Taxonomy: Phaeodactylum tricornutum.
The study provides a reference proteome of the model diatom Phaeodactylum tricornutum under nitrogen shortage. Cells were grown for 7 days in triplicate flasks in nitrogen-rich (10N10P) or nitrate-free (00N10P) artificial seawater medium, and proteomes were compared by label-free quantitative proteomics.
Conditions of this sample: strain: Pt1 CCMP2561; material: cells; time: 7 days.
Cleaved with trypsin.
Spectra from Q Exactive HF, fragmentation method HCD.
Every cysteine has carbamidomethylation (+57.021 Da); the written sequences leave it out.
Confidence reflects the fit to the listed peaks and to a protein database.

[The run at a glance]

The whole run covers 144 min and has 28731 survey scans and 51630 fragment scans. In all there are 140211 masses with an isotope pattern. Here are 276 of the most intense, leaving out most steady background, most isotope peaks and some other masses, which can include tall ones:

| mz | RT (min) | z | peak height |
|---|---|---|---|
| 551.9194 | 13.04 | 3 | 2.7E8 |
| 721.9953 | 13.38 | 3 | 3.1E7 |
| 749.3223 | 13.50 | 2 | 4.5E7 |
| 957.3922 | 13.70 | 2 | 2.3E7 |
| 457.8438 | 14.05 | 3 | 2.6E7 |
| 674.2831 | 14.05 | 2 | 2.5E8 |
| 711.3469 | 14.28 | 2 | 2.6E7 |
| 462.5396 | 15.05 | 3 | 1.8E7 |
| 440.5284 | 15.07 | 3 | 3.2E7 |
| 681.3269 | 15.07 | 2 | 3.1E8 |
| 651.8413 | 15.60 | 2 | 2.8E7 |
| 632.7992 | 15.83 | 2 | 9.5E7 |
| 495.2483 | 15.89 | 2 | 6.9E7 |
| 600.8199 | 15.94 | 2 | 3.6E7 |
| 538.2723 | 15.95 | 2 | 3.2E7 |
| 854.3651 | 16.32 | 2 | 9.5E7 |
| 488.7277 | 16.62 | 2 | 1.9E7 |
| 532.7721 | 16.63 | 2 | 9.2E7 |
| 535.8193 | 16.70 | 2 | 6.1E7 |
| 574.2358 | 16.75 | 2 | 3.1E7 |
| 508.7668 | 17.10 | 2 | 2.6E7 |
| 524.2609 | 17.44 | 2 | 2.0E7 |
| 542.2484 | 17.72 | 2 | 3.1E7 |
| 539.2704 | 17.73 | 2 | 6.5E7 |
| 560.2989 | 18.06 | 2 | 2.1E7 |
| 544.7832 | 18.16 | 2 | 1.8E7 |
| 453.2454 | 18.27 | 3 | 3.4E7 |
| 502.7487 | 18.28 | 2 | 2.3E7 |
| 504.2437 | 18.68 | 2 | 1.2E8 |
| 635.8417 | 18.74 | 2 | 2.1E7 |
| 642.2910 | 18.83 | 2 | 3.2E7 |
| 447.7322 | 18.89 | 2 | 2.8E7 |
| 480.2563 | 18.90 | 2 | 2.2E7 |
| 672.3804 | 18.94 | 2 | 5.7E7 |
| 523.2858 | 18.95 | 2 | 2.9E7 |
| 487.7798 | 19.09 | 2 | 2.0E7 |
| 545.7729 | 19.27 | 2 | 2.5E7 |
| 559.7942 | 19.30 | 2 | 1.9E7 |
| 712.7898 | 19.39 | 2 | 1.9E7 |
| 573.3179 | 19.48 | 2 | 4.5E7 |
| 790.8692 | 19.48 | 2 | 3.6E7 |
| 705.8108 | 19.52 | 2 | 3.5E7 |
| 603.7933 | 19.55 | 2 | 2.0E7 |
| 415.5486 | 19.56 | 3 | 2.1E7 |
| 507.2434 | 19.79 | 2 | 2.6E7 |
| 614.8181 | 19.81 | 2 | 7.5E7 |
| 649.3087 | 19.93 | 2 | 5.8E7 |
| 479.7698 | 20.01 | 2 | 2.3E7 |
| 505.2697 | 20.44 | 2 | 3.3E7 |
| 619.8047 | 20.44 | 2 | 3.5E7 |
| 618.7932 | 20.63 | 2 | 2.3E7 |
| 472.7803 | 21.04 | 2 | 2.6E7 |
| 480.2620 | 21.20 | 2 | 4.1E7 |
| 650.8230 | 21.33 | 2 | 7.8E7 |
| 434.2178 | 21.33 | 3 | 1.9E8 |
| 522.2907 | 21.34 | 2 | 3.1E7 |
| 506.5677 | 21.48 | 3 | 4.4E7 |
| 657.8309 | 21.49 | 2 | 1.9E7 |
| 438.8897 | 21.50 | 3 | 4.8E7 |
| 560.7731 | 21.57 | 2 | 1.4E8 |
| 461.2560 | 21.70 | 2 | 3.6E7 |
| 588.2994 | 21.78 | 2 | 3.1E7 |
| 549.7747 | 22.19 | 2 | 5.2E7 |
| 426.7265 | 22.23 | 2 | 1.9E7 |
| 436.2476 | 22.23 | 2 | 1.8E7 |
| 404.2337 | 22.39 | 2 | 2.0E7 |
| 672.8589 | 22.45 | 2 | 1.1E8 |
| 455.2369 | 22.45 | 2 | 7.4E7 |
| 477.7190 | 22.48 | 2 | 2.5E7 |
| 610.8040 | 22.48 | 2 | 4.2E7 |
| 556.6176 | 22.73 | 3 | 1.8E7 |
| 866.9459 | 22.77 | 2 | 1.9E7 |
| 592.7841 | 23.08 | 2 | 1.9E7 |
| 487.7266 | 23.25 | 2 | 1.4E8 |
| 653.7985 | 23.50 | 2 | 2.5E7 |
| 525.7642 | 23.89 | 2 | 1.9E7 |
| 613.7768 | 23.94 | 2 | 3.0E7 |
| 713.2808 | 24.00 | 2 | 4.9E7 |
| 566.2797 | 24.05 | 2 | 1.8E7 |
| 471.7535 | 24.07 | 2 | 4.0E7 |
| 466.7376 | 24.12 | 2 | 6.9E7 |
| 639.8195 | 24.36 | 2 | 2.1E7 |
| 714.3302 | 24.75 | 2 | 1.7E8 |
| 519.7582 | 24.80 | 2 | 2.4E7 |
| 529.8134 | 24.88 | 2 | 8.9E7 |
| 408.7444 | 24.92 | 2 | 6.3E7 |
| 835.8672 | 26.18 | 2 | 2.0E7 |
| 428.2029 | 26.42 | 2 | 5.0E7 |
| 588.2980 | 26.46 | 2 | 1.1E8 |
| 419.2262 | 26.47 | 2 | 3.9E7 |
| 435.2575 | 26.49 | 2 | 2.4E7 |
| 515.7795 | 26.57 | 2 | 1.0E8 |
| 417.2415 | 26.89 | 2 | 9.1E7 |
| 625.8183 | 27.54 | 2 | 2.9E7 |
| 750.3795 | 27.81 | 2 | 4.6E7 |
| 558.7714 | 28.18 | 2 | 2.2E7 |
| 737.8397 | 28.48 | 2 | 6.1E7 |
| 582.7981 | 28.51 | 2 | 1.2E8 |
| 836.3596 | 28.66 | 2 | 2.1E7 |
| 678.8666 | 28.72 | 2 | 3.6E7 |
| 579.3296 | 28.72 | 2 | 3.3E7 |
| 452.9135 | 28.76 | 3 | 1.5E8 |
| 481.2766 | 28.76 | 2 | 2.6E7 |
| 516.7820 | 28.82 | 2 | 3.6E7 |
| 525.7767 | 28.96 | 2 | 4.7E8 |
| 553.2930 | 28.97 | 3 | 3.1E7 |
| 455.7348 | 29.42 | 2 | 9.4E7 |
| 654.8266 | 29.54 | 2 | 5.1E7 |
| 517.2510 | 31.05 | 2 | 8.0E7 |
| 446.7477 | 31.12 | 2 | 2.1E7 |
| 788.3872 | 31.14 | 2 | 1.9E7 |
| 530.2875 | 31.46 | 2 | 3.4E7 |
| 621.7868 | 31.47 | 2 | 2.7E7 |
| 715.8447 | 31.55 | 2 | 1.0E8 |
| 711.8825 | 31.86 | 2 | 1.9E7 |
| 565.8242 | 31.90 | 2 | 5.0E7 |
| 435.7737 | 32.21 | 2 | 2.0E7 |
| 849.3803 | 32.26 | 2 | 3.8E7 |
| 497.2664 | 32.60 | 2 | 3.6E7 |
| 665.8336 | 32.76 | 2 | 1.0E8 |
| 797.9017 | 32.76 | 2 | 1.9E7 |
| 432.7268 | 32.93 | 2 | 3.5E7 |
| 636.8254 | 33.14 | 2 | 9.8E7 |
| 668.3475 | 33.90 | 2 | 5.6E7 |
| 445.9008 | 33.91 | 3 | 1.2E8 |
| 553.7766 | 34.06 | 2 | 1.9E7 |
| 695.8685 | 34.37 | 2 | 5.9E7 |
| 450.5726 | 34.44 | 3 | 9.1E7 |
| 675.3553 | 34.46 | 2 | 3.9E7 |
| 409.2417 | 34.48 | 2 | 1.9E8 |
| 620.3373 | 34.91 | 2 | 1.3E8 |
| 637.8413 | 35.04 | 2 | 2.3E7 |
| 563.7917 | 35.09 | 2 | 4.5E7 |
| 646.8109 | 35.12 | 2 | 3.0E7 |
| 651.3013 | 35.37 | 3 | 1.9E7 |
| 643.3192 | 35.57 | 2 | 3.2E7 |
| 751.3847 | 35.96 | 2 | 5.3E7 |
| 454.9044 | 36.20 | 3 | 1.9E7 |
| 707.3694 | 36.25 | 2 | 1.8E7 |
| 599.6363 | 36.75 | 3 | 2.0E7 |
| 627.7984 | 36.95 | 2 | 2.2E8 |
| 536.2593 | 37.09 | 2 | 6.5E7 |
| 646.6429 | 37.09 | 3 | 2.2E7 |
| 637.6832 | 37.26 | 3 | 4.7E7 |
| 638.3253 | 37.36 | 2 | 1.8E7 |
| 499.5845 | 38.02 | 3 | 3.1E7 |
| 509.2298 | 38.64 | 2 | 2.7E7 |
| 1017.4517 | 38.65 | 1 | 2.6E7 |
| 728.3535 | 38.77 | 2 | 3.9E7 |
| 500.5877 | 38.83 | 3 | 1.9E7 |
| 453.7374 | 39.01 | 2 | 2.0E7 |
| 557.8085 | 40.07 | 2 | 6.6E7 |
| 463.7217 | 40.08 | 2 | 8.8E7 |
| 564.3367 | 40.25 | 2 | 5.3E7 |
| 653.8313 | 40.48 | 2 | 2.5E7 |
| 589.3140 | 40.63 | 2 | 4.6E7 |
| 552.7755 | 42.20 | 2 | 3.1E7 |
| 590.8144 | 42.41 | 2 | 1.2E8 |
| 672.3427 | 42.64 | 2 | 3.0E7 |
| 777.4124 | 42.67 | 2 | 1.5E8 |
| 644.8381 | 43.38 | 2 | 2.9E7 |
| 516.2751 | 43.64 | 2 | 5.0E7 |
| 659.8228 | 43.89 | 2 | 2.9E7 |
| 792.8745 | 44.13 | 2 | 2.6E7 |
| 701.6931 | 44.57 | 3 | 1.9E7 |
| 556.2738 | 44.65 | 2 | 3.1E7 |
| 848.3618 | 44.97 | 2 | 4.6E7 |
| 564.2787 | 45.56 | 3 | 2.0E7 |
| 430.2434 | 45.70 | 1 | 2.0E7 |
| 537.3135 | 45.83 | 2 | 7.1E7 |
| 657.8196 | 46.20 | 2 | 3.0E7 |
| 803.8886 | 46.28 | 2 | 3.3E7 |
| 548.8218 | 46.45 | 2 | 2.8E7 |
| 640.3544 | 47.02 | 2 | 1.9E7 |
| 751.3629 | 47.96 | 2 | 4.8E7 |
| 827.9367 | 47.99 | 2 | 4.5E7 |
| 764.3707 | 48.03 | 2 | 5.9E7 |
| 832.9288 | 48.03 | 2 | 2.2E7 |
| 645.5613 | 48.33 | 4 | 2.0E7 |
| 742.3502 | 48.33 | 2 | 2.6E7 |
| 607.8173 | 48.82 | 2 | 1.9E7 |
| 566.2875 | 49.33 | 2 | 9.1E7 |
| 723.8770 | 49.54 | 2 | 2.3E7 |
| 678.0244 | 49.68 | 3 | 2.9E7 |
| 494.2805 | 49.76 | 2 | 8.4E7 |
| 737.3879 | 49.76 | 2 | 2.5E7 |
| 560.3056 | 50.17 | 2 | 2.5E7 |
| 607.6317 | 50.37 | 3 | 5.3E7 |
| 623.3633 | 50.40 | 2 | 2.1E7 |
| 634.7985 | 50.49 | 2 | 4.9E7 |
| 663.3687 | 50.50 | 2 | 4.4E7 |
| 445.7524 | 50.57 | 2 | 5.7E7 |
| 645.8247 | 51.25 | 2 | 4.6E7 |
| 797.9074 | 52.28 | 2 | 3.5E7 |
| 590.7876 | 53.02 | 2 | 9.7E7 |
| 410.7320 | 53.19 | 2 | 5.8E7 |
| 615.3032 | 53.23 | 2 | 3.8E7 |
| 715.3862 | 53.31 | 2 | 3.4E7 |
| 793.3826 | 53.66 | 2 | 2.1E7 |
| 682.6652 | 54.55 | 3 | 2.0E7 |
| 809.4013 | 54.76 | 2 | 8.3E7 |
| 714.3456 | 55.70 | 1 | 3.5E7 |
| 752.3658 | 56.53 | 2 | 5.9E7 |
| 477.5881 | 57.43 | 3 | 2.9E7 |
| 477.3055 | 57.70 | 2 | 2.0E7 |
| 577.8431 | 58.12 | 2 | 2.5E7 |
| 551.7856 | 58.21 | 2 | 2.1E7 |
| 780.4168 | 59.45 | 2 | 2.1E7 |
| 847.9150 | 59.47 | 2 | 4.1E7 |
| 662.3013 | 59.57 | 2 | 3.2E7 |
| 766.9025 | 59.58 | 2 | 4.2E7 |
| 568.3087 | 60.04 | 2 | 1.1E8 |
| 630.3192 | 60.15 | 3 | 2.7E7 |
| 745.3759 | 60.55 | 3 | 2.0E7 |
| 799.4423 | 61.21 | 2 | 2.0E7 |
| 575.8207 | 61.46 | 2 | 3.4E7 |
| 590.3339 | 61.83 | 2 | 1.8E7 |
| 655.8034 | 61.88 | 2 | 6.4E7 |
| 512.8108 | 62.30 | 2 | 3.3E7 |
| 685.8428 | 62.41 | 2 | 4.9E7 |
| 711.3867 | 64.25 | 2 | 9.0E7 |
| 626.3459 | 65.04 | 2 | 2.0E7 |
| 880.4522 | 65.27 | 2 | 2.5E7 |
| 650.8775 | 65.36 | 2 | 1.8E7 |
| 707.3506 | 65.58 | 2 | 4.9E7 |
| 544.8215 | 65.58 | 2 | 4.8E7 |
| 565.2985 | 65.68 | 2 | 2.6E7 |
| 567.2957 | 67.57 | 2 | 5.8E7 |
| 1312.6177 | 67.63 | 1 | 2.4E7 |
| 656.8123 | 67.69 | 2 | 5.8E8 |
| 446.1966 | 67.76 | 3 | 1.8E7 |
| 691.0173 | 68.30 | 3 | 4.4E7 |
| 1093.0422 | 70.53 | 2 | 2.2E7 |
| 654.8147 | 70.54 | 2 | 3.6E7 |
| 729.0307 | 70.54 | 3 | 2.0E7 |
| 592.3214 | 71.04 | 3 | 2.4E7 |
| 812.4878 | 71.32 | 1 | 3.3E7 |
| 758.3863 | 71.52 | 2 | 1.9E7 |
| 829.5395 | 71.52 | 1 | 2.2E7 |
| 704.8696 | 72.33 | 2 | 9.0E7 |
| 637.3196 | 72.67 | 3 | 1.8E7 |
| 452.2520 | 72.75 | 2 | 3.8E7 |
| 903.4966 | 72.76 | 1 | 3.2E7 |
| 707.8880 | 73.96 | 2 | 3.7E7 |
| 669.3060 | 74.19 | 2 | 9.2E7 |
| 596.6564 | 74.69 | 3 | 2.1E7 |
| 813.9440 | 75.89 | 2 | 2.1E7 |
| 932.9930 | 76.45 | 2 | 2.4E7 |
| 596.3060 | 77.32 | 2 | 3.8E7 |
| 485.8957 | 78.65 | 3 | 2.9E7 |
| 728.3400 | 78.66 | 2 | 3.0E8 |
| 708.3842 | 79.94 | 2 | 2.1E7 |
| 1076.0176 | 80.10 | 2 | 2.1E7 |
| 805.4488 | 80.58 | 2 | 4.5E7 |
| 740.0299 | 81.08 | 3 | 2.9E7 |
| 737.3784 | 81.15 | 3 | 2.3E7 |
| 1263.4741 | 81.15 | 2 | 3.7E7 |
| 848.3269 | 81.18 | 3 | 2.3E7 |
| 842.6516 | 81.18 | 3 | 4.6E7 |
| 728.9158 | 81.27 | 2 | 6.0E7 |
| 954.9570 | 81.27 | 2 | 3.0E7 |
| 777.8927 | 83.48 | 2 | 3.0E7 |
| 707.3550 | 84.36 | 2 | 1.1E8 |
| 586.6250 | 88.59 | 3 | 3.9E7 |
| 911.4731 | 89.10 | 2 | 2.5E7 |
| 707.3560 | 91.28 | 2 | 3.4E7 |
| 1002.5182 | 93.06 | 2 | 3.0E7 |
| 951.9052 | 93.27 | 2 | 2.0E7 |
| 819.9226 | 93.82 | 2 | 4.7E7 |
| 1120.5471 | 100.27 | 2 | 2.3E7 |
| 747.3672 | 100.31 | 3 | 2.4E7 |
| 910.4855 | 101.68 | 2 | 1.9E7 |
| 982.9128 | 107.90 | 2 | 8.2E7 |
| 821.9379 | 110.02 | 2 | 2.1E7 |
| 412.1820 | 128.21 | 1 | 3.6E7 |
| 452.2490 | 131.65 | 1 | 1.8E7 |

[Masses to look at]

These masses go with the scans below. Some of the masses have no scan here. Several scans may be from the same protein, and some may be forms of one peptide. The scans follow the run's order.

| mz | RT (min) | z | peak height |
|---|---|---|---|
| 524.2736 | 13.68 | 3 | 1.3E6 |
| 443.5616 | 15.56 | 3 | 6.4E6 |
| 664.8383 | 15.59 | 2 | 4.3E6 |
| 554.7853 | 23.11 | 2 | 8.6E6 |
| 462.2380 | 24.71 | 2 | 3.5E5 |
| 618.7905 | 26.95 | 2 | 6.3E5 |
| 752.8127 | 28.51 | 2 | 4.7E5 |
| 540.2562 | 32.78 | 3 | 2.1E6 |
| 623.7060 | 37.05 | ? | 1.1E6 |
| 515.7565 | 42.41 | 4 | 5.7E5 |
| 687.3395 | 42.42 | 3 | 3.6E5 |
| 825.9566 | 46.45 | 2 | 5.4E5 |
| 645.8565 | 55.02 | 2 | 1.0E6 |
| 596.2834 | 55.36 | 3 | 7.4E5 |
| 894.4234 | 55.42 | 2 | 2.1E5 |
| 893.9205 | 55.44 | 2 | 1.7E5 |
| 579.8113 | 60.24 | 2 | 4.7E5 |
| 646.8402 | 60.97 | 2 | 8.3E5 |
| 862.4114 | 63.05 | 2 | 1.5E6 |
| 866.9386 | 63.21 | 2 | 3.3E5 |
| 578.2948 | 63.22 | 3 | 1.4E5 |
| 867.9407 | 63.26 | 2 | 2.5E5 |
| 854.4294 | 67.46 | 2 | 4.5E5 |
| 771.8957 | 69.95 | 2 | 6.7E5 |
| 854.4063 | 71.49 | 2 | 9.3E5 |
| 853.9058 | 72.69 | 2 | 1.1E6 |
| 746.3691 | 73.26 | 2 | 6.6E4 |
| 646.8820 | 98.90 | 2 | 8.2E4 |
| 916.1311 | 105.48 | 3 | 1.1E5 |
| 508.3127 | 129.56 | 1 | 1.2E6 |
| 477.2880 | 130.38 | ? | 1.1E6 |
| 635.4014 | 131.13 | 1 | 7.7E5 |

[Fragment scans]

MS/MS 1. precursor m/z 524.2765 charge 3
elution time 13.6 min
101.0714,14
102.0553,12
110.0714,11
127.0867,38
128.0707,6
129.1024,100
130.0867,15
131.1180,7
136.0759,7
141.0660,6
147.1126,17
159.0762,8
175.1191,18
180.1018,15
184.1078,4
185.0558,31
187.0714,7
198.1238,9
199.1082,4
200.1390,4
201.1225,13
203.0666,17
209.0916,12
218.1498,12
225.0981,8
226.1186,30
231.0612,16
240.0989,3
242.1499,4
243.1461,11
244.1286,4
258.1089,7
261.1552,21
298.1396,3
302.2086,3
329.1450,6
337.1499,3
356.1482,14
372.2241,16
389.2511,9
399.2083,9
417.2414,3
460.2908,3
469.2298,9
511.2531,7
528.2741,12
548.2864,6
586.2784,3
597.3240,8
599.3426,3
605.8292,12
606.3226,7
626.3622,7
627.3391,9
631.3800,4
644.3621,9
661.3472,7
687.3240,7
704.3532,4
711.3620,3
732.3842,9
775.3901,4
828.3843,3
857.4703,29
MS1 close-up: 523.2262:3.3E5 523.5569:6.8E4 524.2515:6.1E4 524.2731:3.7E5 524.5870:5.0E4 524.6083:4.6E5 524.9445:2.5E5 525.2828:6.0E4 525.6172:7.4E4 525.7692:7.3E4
Leading candidate: DDLQNKPEEIKNK
Estimated confidence: 99%
Next best: none
Peak labels: 147.1126 y1, 261.1552 y2, 389.2511 y3, 631.3800 y5, 857.4703 y7, 231.0612 b2, 129.1024 y1-H2O, 130.0867 y1-NH3, 243.1461 y2-H2O, 244.1286 y2-NH3, 372.2241 y3-NH3, 605.8292 y10-NH3^2+, 203.0666 a2, 469.2298 int PEEI, 597.3240 int PEEIK, 711.3620 int PEEIKN, 101.0714 Imm-Q, 102.0553 Imm-E

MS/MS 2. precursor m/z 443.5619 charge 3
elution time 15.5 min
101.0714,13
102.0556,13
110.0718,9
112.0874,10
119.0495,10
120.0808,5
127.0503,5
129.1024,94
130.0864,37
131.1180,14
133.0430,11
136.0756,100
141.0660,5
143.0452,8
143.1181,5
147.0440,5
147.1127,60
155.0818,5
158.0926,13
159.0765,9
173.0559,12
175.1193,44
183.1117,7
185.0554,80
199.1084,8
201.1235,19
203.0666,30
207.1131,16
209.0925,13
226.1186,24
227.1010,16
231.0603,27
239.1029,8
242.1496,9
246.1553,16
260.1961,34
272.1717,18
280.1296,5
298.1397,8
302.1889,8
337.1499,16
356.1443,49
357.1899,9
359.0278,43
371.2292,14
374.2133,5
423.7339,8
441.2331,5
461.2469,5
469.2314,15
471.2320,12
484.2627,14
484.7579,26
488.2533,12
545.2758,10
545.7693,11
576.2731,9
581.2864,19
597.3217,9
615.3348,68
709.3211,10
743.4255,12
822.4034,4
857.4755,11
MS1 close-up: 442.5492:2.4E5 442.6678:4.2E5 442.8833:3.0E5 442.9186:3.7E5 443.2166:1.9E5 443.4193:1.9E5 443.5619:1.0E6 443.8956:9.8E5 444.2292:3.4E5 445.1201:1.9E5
Against scan 1, this peptide measures about 242.14 Da lighter. The peaks in common include scan 1's b2 and y1. Shifted by that mass: that scan's y7 to 615.3348 (y5 here).
Leading candidate: DDLQNKPEEIK
Estimated confidence: 99%
Next best: none
Peak labels: 147.1127 y1, 260.1961 y2, 615.3348 y5, 743.4255 y6, 857.4755 y7, 231.0603 b2, 129.1024 y1-H2O, 130.0864 y1-NH3, 371.2292 y3-H2O, 597.3217 y5-H2O, 484.2627 y8-H2O^2+, 484.7579 y8-NH3^2+, 203.0666 a2, 356.1443 int PEE, 469.2314 int PEEI, 101.0714 Imm-Q, 102.0556 Imm-E

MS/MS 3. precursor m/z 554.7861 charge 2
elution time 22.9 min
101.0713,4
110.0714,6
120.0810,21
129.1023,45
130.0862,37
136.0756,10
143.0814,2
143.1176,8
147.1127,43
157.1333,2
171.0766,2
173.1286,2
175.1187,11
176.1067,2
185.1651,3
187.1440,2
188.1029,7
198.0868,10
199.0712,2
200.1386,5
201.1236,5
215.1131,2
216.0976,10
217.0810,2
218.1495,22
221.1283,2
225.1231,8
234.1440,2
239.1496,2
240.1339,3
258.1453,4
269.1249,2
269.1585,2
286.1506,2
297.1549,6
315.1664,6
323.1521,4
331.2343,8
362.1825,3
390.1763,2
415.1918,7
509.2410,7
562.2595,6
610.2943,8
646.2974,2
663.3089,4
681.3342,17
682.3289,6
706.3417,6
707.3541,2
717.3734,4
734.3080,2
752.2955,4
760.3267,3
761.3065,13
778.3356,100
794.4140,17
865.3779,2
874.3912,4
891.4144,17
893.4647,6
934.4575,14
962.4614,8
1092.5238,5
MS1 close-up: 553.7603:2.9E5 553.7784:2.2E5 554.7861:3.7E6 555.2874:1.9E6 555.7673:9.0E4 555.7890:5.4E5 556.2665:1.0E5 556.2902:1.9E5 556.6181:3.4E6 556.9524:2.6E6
Leading candidate: REEFTDLAK
Estimated confidence: 99%
Next best: none
Peak labels: 147.1127 y1, 218.1495 y2, 331.2343 y3, 286.1506 b2, 415.1918 b3, 562.2595 b4, 663.3089 b5, 778.3356 b6, 891.4144 b7, 962.4614 b8, 129.1023 y1-H2O, 130.0862 y1-NH3, 200.1386 y2-H2O, 201.1236 y2-NH3, 934.4575 y8-H2O, 269.1249 b2-NH3, 323.1521 b5-H2O^2+, 760.3267 b6-H2O, 761.3065 b6-NH3, 874.3912 b7-NH3, 199.0712 int TD-H2O, 217.0810 int TD, 120.0810 Imm-F

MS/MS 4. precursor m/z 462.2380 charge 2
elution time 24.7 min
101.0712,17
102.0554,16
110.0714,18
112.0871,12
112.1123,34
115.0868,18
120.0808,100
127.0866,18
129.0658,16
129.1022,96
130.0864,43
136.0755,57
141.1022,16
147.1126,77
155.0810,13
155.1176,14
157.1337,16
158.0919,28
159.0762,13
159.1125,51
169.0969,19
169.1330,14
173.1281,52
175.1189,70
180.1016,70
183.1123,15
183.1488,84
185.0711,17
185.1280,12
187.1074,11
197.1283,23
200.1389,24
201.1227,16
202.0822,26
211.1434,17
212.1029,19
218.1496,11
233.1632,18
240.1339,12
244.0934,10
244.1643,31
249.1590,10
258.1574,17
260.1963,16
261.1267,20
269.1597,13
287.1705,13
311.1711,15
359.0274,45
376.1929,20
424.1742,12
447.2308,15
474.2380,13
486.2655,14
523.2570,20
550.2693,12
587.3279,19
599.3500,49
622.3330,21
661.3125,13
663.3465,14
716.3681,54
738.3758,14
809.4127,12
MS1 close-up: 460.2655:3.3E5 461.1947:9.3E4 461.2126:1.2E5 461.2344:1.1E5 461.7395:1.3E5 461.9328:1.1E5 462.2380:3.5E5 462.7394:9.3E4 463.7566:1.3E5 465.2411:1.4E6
Leading candidate: LM(ox)LVEM(ox)R
Estimated confidence: 90%
Next best: none
Peak labels: 175.1189 y1, 550.2693 y4, 663.3465 y5, 261.1267 b2, 158.0919 y1-NH3, 258.1574 y2-CH4SO, 486.2655 y4-CH4SO, 599.3500 y5-CH4SO, 197.1283 b2-CH4SO, 102.0554 Imm-E, 112.0871 Imm-R-NH3

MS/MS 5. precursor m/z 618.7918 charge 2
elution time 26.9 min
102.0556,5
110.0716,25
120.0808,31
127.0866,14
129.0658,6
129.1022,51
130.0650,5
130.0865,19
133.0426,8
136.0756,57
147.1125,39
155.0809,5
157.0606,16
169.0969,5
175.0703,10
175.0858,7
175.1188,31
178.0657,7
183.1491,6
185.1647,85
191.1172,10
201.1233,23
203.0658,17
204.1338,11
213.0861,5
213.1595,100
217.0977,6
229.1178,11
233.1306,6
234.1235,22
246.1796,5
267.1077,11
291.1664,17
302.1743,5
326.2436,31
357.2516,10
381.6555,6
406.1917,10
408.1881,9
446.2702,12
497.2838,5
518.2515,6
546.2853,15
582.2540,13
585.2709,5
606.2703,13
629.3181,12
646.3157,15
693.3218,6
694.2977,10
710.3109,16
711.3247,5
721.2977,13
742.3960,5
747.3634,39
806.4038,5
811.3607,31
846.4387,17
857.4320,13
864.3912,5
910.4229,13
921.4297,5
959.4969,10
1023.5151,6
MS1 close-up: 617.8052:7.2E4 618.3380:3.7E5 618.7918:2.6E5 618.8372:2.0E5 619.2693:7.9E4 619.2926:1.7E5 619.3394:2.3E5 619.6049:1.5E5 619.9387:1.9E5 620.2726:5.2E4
Leading candidate: SDLDLM(ox)GNEVK
Estimated confidence: 90%
Next best: none
Peak labels: 147.1125 y1, 246.1796 y2, 546.2853 y5, 693.3218 y6, 806.4038 y7, 921.4297 y8, 203.0658 b2, 129.1022 y1-H2O, 130.0865 y1-NH3, 629.3181 y6-CH4SO, 857.4320 y8-CH4SO, 175.0703 a2, 102.0556 Imm-E

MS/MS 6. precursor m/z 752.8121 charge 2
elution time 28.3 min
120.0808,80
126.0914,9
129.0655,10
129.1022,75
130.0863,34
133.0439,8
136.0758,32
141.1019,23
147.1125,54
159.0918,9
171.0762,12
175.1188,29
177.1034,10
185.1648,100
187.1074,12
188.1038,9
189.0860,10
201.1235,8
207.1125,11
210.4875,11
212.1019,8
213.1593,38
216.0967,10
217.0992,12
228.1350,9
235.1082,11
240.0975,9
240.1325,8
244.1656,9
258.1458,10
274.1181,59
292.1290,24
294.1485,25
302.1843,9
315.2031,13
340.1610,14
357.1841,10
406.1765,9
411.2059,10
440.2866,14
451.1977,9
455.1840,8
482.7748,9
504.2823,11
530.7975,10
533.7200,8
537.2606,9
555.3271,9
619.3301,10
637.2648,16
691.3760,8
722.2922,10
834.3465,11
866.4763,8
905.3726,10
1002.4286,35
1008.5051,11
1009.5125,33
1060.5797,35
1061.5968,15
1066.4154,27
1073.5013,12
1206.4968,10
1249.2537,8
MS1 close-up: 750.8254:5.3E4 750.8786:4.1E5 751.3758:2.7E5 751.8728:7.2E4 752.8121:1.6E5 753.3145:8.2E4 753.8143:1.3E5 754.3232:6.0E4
Leading candidate: FSGFPANM(ox)GESGCK
Estimated confidence: 90%
Next best: none
Peak labels: 147.1125 y1, 451.1977 y4, 637.2648 y6, 1066.4154 y10, 533.7200 y10^2+, 235.1082 b2, 292.1290 b3, 129.1022 y1-H2O, 130.0863 y1-NH3, 834.3465 y8-CH4SO, 1002.4286 y10-CH4SO, 217.0992 b2-H2O, 274.1181 b3-H2O, 207.1125 a2, 120.0808 Imm-F, 133.0439 Imm-C(cam)

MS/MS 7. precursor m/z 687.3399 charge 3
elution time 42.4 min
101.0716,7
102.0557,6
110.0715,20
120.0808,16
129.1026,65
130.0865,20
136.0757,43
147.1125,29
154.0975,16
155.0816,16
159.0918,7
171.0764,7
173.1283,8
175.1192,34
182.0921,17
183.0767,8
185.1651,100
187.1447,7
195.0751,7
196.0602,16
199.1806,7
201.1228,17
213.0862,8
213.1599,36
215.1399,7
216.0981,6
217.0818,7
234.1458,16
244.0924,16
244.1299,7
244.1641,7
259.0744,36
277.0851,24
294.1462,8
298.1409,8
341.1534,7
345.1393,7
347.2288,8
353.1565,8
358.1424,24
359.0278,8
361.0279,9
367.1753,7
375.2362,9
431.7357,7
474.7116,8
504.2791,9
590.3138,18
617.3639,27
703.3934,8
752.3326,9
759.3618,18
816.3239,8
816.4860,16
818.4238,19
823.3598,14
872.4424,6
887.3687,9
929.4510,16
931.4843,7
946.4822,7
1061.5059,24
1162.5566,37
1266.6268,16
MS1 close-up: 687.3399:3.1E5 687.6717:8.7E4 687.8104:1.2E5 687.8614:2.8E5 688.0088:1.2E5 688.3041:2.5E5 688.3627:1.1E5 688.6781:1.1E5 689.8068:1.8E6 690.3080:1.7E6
Leading candidate: QALTENHGDYDKAIESLR
Estimated confidence: 90%
Next best: none
Peak labels: 175.1192 y1, 375.2362 y3, 504.2791 y4, 617.3639 y5, 816.4860 y7, 1266.6268 y11, 759.3618 y13^2+, 244.1299 y4-NH3^2+, 182.0921 b2-H2O, 183.0767 b2-NH3, 474.7116 b9-H2O^2+, 101.0716 a1, 345.1393 int TEN, 102.0557 Imm-E, 110.0715 Imm-H, 136.0757 Imm-Y

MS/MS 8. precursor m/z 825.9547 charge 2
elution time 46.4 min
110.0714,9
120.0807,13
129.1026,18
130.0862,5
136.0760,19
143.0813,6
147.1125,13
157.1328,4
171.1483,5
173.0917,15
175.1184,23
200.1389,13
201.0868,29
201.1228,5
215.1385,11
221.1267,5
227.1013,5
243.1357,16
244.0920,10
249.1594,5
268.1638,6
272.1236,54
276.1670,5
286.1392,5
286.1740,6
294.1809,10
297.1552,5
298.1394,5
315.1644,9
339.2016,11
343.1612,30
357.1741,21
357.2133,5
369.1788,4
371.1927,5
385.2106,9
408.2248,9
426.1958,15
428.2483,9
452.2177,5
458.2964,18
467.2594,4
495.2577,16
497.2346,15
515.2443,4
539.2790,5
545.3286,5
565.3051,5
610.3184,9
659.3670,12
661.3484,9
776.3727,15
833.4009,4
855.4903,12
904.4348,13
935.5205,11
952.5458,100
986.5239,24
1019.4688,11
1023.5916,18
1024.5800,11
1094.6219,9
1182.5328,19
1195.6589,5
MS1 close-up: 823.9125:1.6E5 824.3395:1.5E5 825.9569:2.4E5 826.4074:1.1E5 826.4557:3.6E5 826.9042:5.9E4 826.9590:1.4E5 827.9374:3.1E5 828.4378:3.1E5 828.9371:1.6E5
Leading candidate: AEAALTAAPPVNSPTLK
Estimated confidence: 99%
Next best: none
Peak labels: 147.1125 y1, 458.2964 y4, 545.3286 y5, 659.3670 y6, 855.4903 y8, 428.2483 y8^2+, 952.5458 y9, 1023.5916 y10, 1094.6219 y11, 1195.6589 y12, 201.0868 b2, 272.1236 b3, 343.1612 b4, 129.1026 y1-H2O, 130.0862 y1-NH3, 935.5205 y9-NH3, 539.2790 b6-H2O, 610.3184 b7-H2O, 173.0917 a2, 315.1644 a4, 143.0813 int AA, 215.1385 int LT, 268.1638 int ALT-H2O, 286.1392 int SPT, 286.1740 int ALT, 294.1809 int PPV, 357.2133 int AALT, 385.2106 int EAAL, 408.2248 int PPVN, 495.2577 int PPVNS

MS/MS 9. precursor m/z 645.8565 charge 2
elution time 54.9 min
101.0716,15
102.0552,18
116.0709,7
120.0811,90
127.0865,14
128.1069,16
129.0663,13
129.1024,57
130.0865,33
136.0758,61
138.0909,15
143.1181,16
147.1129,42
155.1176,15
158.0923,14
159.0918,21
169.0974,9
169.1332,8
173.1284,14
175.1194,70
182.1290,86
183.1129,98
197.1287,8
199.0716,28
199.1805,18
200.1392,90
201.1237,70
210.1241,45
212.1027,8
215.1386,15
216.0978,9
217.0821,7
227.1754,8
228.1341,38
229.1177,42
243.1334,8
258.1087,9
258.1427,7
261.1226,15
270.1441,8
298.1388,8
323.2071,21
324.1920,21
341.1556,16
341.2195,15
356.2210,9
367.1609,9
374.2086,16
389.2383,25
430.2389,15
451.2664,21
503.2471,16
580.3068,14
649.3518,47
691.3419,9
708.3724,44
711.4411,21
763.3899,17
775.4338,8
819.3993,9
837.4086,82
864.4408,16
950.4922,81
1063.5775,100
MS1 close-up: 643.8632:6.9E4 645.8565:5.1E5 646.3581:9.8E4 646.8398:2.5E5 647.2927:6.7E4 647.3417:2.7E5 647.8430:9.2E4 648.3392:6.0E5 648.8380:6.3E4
Leading candidate: QVLLEQEYIR
Estimated confidence: 99%
Next best: none
Peak labels: 175.1194 y1, 451.2664 y3, 580.3068 y4, 708.3724 y5, 837.4086 y6, 950.4922 y7, 1063.5775 y8, 228.1341 b2, 341.2195 b3, 158.0923 y1-NH3, 691.3419 y5-NH3, 819.3993 y6-H2O, 210.1241 b2-H2O, 323.2071 b3-H2O, 324.1920 b3-NH3, 101.0716 a1, 200.1392 a2, 199.1805 int LL-CO, 215.1386 int LE-CO, 227.1754 int LL, 243.1334 int LE, 258.1087 int EQ, 102.0552 Imm-E, 136.0758 Imm-Y

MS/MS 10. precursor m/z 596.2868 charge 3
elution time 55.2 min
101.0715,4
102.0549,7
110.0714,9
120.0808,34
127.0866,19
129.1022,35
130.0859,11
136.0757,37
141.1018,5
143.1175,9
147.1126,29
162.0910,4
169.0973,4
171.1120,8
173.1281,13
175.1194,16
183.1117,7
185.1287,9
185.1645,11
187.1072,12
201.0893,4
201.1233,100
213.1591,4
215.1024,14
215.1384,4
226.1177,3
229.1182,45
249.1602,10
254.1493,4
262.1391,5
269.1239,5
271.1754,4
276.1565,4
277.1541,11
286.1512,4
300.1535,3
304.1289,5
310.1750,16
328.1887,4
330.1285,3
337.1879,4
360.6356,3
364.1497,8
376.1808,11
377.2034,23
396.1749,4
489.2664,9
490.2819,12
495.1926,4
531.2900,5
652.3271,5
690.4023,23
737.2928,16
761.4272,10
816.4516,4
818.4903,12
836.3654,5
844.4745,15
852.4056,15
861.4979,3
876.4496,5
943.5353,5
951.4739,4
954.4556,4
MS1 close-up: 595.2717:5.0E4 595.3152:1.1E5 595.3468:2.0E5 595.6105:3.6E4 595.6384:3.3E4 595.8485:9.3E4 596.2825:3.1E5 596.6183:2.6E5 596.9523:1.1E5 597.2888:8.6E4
Leading candidate: GDHNAQNVVAEYLNDK
Estimated confidence: 90%
Next best: none
Peak labels: 147.1126 y1, 262.1391 y2, 376.1808 y3, 489.2664 y4, 652.3271 y5, 852.4056 y7, 951.4739 y8, 495.1926 b5, 737.2928 b7, 836.3654 b8, 129.1022 y1-H2O, 130.0859 y1-NH3, 360.6356 b7-NH3^2+, 300.1535 int VAE, 364.1497 int AEY, 101.0715 Imm-Q, 102.0549 Imm-E, 110.0714 Imm-H, 136.0757 Imm-Y

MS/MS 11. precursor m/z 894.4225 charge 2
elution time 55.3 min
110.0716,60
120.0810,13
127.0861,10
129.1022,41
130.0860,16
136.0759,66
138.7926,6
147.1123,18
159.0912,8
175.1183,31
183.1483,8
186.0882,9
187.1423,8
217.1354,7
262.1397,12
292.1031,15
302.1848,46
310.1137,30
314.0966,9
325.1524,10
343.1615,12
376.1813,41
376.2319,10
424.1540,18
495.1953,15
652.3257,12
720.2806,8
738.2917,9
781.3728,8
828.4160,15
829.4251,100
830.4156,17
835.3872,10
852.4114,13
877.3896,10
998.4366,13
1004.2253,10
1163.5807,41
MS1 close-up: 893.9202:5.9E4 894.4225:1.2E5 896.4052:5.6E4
Leading candidate: GDHNAQNVVAEYLNDK with an M+1 precursor
Estimated confidence: 98%
Next best: none
Peak labels: 147.1123 y1, 262.1397 y2, 376.1813 y3, 652.3257 y5, 781.3728 y6, 852.4114 y7, 310.1137 b3, 424.1540 b4, 495.1953 b5, 129.1022 y1-H2O, 130.0860 y1-NH3, 835.3872 y7-NH3, 292.1031 b3-H2O, 720.2806 b7-NH3, 186.0882 int NA, 343.1615 int LND, 110.0716 Imm-H, 136.0759 Imm-Y

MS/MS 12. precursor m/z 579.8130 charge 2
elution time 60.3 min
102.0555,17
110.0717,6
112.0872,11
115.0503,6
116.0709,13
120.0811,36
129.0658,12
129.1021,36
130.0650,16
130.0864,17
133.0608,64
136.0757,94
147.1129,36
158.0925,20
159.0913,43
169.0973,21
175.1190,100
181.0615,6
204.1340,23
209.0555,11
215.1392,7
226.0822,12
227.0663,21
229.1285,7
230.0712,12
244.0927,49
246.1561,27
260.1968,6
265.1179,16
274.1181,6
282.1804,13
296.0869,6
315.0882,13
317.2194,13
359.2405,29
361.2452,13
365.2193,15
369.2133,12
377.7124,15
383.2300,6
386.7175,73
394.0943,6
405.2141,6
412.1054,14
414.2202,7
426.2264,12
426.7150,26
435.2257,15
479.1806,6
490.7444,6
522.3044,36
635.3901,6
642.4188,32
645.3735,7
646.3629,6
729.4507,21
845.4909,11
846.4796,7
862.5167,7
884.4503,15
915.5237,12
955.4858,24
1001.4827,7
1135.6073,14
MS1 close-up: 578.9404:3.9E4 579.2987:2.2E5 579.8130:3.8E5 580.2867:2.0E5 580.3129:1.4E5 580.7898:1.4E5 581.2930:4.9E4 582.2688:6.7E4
Leading candidate: DQWSPALTIK
Estimated confidence: 99%
Next best: none
Peak labels: 147.1129 y1, 260.1968 y2, 361.2452 y3, 642.4188 y6, 729.4507 y7, 915.5237 y8, 244.0927 b2, 129.1021 y1-H2O, 130.0864 y1-NH3, 226.0822 b2-H2O, 227.0663 b2-NH3, 282.1804 int PAL, 369.2133 int SPAL, 383.2300 int PALT, 159.0913 Imm-W

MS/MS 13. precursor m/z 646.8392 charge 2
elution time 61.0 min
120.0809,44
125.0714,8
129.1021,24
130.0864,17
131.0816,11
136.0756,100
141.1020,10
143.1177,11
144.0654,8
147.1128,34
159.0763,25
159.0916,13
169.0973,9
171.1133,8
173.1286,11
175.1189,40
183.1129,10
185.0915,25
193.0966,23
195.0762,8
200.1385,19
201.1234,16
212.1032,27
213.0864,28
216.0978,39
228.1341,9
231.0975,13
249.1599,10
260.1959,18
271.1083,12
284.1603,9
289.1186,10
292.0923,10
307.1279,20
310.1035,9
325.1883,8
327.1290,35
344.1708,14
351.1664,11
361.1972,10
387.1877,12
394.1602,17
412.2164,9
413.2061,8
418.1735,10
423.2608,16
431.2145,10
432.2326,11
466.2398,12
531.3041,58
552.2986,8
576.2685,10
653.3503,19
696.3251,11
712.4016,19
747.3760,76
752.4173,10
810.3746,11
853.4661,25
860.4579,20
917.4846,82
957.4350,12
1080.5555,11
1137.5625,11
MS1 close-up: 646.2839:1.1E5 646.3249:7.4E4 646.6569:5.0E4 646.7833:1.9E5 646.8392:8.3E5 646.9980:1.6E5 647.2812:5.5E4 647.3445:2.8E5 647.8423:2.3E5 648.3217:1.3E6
Leading candidate: DPNITVTEYIK
Estimated confidence: 99%
Next best: none
Peak labels: 147.1128 y1, 260.1959 y2, 423.2608 y3, 552.2986 y4, 653.3503 y5, 752.4173 y6, 853.4661 y7, 213.0864 b2, 327.1290 b3, 129.1021 y1-H2O, 130.0864 y1-NH3, 195.0762 b2-H2O, 310.1035 b3-NH3, 185.0915 a2, 325.1883 int PNI, 394.1602 int TEY, 431.2145 int TVTE, 136.0756 Imm-Y

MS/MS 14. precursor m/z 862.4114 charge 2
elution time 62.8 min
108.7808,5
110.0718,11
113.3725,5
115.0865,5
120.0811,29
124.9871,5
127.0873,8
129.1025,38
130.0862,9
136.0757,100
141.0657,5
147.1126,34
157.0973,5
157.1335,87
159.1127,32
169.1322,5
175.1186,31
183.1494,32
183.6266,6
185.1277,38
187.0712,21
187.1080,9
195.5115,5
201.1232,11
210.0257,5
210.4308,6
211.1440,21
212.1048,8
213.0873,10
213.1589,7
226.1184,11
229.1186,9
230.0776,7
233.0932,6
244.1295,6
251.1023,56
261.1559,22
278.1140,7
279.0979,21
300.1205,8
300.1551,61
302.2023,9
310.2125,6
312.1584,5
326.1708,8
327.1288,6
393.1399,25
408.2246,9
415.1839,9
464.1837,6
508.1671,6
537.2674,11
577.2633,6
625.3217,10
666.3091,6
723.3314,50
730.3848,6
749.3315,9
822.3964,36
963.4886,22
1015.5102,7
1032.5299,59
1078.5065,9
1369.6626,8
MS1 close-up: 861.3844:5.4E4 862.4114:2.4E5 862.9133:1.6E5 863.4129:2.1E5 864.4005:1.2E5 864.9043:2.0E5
Leading candidate: AIDYNDPIVGEEFNK
Estimated confidence: 99%
Next best: none
Peak labels: 147.1126 y1, 261.1559 y2, 408.2246 y3, 537.2674 y4, 666.3091 y5, 723.3314 y6, 822.3964 y7, 1032.5299 y9, 185.1277 b2, 300.1551 b3, 577.2633 b5, 129.1025 y1-H2O, 130.0862 y1-NH3, 244.1295 y2-NH3, 1015.5102 y9-NH3, 157.1335 a2, 157.0973 int VG, 183.1494 int PI-CO, 187.0712 int GE, 201.1232 int ID-CO, 211.1440 int PI, 213.0873 int DP, 213.1589 int IV, 229.1186 int ID, 230.0776 int ND, 251.1023 int DY-CO, 278.1140 int YN, 279.0979 int DY, 310.2125 int PIV, 326.1708 int DPI, 327.1288 int NDP, 393.1399 int DYN, 415.1839 int VGEE, 508.1671 int DYND, 625.3217 int PIVGEE, 120.0811 Imm-F, 136.0757 Imm-Y

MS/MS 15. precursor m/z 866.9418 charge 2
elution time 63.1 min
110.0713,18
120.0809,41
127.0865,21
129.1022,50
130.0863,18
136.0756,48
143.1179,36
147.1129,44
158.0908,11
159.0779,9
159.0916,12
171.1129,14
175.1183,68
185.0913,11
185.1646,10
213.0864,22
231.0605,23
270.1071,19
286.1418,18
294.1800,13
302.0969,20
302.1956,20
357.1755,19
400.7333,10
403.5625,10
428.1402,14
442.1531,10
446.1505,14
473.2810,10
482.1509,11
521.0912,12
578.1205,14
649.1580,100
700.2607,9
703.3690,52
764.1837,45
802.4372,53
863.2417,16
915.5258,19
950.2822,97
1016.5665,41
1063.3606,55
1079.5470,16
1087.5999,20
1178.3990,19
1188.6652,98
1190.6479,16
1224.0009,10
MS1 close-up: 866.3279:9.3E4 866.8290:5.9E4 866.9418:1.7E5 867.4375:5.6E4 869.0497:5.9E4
Leading candidate: DDASGVTATLVTEGQLR
Estimated confidence: 99%
Next best: none
Peak labels: 175.1183 y1, 473.2810 y4, 703.3690 y6, 802.4372 y7, 915.5258 y8, 1016.5665 y9, 1087.5999 y10, 1188.6652 y11, 231.0605 b2, 302.0969 b3, 446.1505 b5, 158.0908 y1-NH3, 428.1402 b5-H2O

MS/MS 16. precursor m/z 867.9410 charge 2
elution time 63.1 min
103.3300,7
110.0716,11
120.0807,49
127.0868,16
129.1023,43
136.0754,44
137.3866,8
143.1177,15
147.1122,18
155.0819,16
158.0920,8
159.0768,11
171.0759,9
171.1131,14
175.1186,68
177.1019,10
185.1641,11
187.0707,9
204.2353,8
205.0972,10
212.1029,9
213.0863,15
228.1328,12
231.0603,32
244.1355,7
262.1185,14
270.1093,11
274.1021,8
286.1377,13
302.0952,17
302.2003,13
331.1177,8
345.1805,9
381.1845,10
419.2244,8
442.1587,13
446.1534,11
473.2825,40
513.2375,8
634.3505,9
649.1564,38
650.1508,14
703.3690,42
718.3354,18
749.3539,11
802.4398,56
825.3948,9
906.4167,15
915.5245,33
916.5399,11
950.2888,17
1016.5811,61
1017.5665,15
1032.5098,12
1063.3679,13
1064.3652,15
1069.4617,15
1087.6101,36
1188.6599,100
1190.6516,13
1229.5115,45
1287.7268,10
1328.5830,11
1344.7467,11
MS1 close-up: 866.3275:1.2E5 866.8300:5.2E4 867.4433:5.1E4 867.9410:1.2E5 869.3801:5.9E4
Leading candidate: DDASGVTATLVTEGQLR with an M+2 precursor
Estimated confidence: 99%
Next best: none
Peak labels: 175.1186 y1, 473.2825 y4, 703.3690 y6, 802.4398 y7, 915.5245 y8, 1016.5811 y9, 1087.6101 y10, 1188.6599 y11, 1287.7268 y12, 1344.7467 y13, 231.0603 b2, 302.0952 b3, 446.1534 b5, 158.0920 y1-NH3, 274.1021 a3, 159.0768 int AS, 187.0707 int DA

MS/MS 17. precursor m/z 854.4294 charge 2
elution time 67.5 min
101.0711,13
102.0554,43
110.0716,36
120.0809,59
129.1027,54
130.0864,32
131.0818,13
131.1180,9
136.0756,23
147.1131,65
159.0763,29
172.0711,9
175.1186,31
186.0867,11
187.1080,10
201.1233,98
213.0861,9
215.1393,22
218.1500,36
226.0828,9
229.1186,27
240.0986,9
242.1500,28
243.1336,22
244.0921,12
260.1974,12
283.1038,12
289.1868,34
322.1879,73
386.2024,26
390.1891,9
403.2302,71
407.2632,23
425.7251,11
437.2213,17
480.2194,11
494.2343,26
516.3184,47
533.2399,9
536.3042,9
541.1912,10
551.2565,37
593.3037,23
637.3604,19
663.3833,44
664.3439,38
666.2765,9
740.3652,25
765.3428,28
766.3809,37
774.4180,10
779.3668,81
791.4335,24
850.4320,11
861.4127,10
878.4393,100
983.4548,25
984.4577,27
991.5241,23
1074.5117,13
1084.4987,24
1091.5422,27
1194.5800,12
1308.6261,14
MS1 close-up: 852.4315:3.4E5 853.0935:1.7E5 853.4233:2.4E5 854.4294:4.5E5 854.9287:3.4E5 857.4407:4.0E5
Leading candidate: SAIQNDEAIETEFIK
Estimated confidence: 99%
Next best: none
Peak labels: 147.1131 y1, 260.1974 y2, 407.2632 y3, 536.3042 y4, 637.3604 y5, 1194.5800 y10, 1308.6261 y11, 159.0763 b2, 129.1027 y1-H2O, 130.0864 y1-NH3, 766.3809 y13-H2O^2+, 131.0818 a2, 101.0711 Imm-Q, 102.0554 Imm-E, 120.0809 Imm-F

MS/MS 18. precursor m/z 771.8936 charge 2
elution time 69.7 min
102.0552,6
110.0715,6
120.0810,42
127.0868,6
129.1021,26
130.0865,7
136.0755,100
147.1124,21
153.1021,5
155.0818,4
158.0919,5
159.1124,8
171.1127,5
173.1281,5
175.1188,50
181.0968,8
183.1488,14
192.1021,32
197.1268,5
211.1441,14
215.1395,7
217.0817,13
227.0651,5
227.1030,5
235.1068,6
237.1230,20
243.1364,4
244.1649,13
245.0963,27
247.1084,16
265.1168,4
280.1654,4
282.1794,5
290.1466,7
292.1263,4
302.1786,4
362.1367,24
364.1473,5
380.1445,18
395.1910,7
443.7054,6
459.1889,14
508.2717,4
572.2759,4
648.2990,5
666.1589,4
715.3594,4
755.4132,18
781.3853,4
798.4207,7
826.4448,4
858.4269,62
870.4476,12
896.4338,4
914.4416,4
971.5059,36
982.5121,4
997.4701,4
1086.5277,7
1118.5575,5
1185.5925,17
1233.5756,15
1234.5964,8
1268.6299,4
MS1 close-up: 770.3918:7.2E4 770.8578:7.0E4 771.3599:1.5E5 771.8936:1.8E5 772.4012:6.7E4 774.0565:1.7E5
Leading candidate: IPM(ox)VDLPLGATEDR
Estimated confidence: 99%
Next best: none
Peak labels: 175.1188 y1, 290.1466 y2, 648.2990 y6, 858.4269 y8, 971.5059 y9, 1086.5277 y10, 1185.5925 y11, 715.3594 y13^2+, 211.1441 b2, 572.2759 b5, 158.0919 y1-NH3, 183.1488 a2, 362.1367 int M(ox)VD, 459.1889 int PM(ox)VD, 102.0552 Imm-E

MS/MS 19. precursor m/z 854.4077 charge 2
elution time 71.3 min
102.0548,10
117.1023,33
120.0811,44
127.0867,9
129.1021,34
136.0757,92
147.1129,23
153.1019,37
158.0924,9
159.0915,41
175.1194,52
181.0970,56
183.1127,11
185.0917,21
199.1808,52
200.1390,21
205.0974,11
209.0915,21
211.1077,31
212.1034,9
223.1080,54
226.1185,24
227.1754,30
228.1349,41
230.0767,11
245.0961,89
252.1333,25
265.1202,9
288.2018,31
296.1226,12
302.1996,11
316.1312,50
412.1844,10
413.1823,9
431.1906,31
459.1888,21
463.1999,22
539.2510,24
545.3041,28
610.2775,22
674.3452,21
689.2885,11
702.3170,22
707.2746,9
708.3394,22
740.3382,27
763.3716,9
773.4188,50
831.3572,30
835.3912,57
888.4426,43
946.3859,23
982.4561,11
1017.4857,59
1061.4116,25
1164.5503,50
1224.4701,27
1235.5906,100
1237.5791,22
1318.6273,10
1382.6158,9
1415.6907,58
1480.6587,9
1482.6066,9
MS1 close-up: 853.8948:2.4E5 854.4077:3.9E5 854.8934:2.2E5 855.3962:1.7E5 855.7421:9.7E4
Leading candidate: VQPM(ox)AFEDVEQELR with an M+1 precursor
Estimated confidence: 99%
Next best: none
Peak labels: 175.1194 y1, 288.2018 y2, 545.3041 y4, 674.3452 y5, 773.4188 y6, 888.4426 y7, 1017.4857 y8, 1164.5503 y9, 1235.5906 y10, 1382.6158 y11, 740.3382 y12^2+, 228.1349 b2, 158.0924 y1-NH3, 1318.6273 y11-CH4SO, 708.3394 y12-CH4SO^2+, 211.1077 b2-NH3, 200.1390 a2, 316.1312 int PM(ox)A, 463.1999 int PM(ox)AF, 707.2746 int PM(ox)AFED, 102.0548 Imm-E, 120.0811 Imm-F

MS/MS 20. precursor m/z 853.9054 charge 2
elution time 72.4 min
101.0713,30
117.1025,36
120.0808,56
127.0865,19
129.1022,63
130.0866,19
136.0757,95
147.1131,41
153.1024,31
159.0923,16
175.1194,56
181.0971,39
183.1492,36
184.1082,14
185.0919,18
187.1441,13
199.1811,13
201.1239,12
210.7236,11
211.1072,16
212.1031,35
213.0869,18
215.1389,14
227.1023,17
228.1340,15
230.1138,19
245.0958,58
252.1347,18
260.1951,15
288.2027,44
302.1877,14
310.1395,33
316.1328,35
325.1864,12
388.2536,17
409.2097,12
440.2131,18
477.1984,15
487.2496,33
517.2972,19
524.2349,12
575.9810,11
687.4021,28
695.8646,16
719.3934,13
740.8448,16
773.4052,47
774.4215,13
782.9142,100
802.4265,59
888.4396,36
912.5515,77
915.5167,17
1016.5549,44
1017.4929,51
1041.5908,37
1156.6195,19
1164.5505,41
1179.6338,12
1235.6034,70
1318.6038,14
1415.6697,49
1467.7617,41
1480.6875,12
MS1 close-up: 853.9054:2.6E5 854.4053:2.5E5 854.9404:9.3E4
Leading candidate: VQPM(ox)AFEDVEQELR
Estimated confidence: 99%
Next best: none
Peak labels: 175.1194 y1, 288.2027 y2, 888.4396 y7, 1017.4929 y8, 1164.5505 y9, 228.1340 b2, 325.1864 b3, 1415.6697 y12-CH4SO, 211.1072 b2-NH3, 316.1328 int PM(ox)A, 101.0713 Imm-Q, 120.0808 Imm-F

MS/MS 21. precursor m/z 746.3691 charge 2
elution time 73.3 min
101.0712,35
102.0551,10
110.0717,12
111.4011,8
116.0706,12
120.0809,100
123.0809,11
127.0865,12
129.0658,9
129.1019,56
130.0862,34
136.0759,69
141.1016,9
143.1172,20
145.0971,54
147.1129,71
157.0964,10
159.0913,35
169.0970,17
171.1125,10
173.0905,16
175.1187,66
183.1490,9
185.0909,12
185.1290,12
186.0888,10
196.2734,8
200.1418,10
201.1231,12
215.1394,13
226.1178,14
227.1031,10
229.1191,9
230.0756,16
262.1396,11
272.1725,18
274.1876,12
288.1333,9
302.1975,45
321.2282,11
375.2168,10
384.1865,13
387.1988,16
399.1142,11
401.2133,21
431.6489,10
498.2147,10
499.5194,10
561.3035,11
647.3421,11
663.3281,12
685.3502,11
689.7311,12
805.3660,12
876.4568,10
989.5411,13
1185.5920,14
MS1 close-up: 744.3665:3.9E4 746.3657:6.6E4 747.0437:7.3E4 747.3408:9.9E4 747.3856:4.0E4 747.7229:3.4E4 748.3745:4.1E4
Leading candidate: TANDTLDVTWLDK
Estimated confidence: 99%
Next best: none
Peak labels: 147.1129 y1, 262.1396 y2, 375.2168 y3, 561.3035 y4, 876.4568 y7, 989.5411 y8, 173.0905 b2, 129.1019 y1-H2O, 130.0862 y1-NH3, 145.0971 a2, 159.0913 Imm-W

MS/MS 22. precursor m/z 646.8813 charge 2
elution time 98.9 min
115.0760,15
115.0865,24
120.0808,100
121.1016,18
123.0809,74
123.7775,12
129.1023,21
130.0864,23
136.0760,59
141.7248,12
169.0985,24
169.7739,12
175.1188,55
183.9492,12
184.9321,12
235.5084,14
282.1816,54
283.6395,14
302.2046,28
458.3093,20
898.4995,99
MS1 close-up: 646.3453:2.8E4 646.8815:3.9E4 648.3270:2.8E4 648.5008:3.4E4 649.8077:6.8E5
Leading candidate: LPALPDLDAVIR
Estimated confidence: 90%
Next best: none
Peak labels: 175.1188 y1, 458.3093 y4, 898.4995 y8, 282.1816 b3

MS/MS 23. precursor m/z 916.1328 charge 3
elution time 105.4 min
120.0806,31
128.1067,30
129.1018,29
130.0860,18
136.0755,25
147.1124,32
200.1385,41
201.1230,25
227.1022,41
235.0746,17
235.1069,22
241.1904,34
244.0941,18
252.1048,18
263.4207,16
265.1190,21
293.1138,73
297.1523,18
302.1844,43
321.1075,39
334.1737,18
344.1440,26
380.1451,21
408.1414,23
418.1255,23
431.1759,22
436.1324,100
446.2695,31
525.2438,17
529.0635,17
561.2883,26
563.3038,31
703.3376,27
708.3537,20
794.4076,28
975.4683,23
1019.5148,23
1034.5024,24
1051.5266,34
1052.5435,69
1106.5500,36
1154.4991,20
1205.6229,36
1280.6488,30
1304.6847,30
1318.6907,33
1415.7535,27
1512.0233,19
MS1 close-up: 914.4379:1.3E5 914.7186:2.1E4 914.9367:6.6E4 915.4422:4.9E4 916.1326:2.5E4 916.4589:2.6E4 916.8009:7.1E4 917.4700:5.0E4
Leading candidate: NISM(ox)QIASNPEIQVVSLDDISDLTK
Estimated confidence: 90%
Next best: none
Peak labels: 147.1124 y1, 563.3038 y5, 1019.5148 y9, 1106.5500 y10, 1205.6229 y11, 1304.6847 y12, 703.3376 b6, 975.4683 b9, 129.1018 y1-H2O, 130.0860 y1-NH3, 708.3537 y13-NH3^2+, 297.1523 b3-H2O, 200.1385 a2, 344.1440 int LDD, 431.1759 int SLDD

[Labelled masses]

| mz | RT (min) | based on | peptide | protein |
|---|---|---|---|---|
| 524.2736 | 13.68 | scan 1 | DDLQNKPEEIKNK | tsf |
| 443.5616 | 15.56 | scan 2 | DDLQNKPEEIK | tsf |
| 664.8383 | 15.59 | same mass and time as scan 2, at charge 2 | DDLQNKPEEIK | tsf |
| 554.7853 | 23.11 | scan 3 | REEFTDLAK | tsf |
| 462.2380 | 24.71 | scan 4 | LM(ox)LVEM(ox)R | RRM domain-containing protein (A0A8J9X176) |
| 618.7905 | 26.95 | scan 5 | SDLDLM(ox)GNEVK | chlI |
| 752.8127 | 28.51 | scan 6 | FSGFPANM(ox)GESGCK | RRM domain-containing protein (A0A8J9X176) |
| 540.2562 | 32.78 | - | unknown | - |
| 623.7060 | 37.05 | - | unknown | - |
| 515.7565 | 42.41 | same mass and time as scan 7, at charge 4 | QALTENHGDYDKAIESLR | tsf |
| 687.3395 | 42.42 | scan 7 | QALTENHGDYDKAIESLR | tsf |
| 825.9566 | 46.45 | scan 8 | AEAALTAAPPVNSPTLK | RRM domain-containing protein (A0A8J9X176) |
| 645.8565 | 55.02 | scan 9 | QVLLEQEYIR | tsf |
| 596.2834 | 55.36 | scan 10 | GDHNAQNVVAEYLNDK | RRM domain-containing protein (A0A8J9X176) |
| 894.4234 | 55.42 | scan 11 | GDHNAQNVVAEYLNDK with an M+1 precursor | RRM domain-containing protein (A0A8J9X176) |
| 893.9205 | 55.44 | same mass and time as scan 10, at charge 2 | GDHNAQNVVAEYLNDK | RRM domain-containing protein (A0A8J9X176) |
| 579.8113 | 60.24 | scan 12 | DQWSPALTIK | UBC1 |
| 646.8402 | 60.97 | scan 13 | DPNITVTEYIK | tsf |
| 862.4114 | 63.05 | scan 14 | AIDYNDPIVGEEFNK | RRM domain-containing protein (A0A8J9X176) |
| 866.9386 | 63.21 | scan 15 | DDASGVTATLVTEGQLR | UBC1 |
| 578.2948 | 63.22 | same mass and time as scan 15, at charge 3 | DDASGVTATLVTEGQLR | UBC1 |
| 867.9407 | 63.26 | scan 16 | DDASGVTATLVTEGQLR with an M+2 precursor | UBC1 |
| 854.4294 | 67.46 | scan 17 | SAIQNDEAIETEFIK | chlI |
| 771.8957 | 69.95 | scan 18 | IPM(ox)VDLPLGATEDR | chlI |
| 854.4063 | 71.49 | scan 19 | VQPM(ox)AFEDVEQELR with an M+1 precursor | RRM domain-containing protein (A0A8J9X176) |
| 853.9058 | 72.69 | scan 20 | VQPM(ox)AFEDVEQELR | RRM domain-containing protein (A0A8J9X176) |
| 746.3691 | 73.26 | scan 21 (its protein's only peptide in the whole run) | TANDTLDVTWLDK | Uncharacterized protein (B7G152) (rests on one peptide) |
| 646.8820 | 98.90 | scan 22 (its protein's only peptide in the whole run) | LPALPDLDAVIR | Non-haem dioxygenase N-terminal domain-containing protein (A0A8J9T845) (rests on one peptide) |
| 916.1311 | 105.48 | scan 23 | NISM(ox)QIASNPEIQVVSLDDISDLTK | tsf |
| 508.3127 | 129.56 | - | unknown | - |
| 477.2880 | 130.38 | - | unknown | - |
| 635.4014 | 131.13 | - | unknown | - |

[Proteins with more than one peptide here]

- Scans 1, 2, 3, 7, 9, 13 and 23: 7 peptides of Elongation factor Ts, chloroplastic (tsf, Q9TK50). These scans cover residues 26-43, 89-122, 133-145 and 158-178 of its 202 residues.
- Scans 4, 6, 8, 10, 11, 14, 19 and 20: 6 peptides of RRM domain-containing protein (PTTT1_LOCUS4302, A0A8J9X176). These scans cover residues 38-66, 83-89, 133-148 and 166-196 of its 254 residues.
- Scans 5, 17 and 18: 3 peptides of Mg-protoporphyrin IX chelatase (chlI, A0A6B9XTZ5). These scans cover residues 78-117 of its 353 residues.
- Scans 12, 15 and 16: 2 peptides of E2 ubiquitin-conjugating enzyme (UBC1, B7GAS9). These scans cover residues 21-37 and 98-107 of its 197 residues.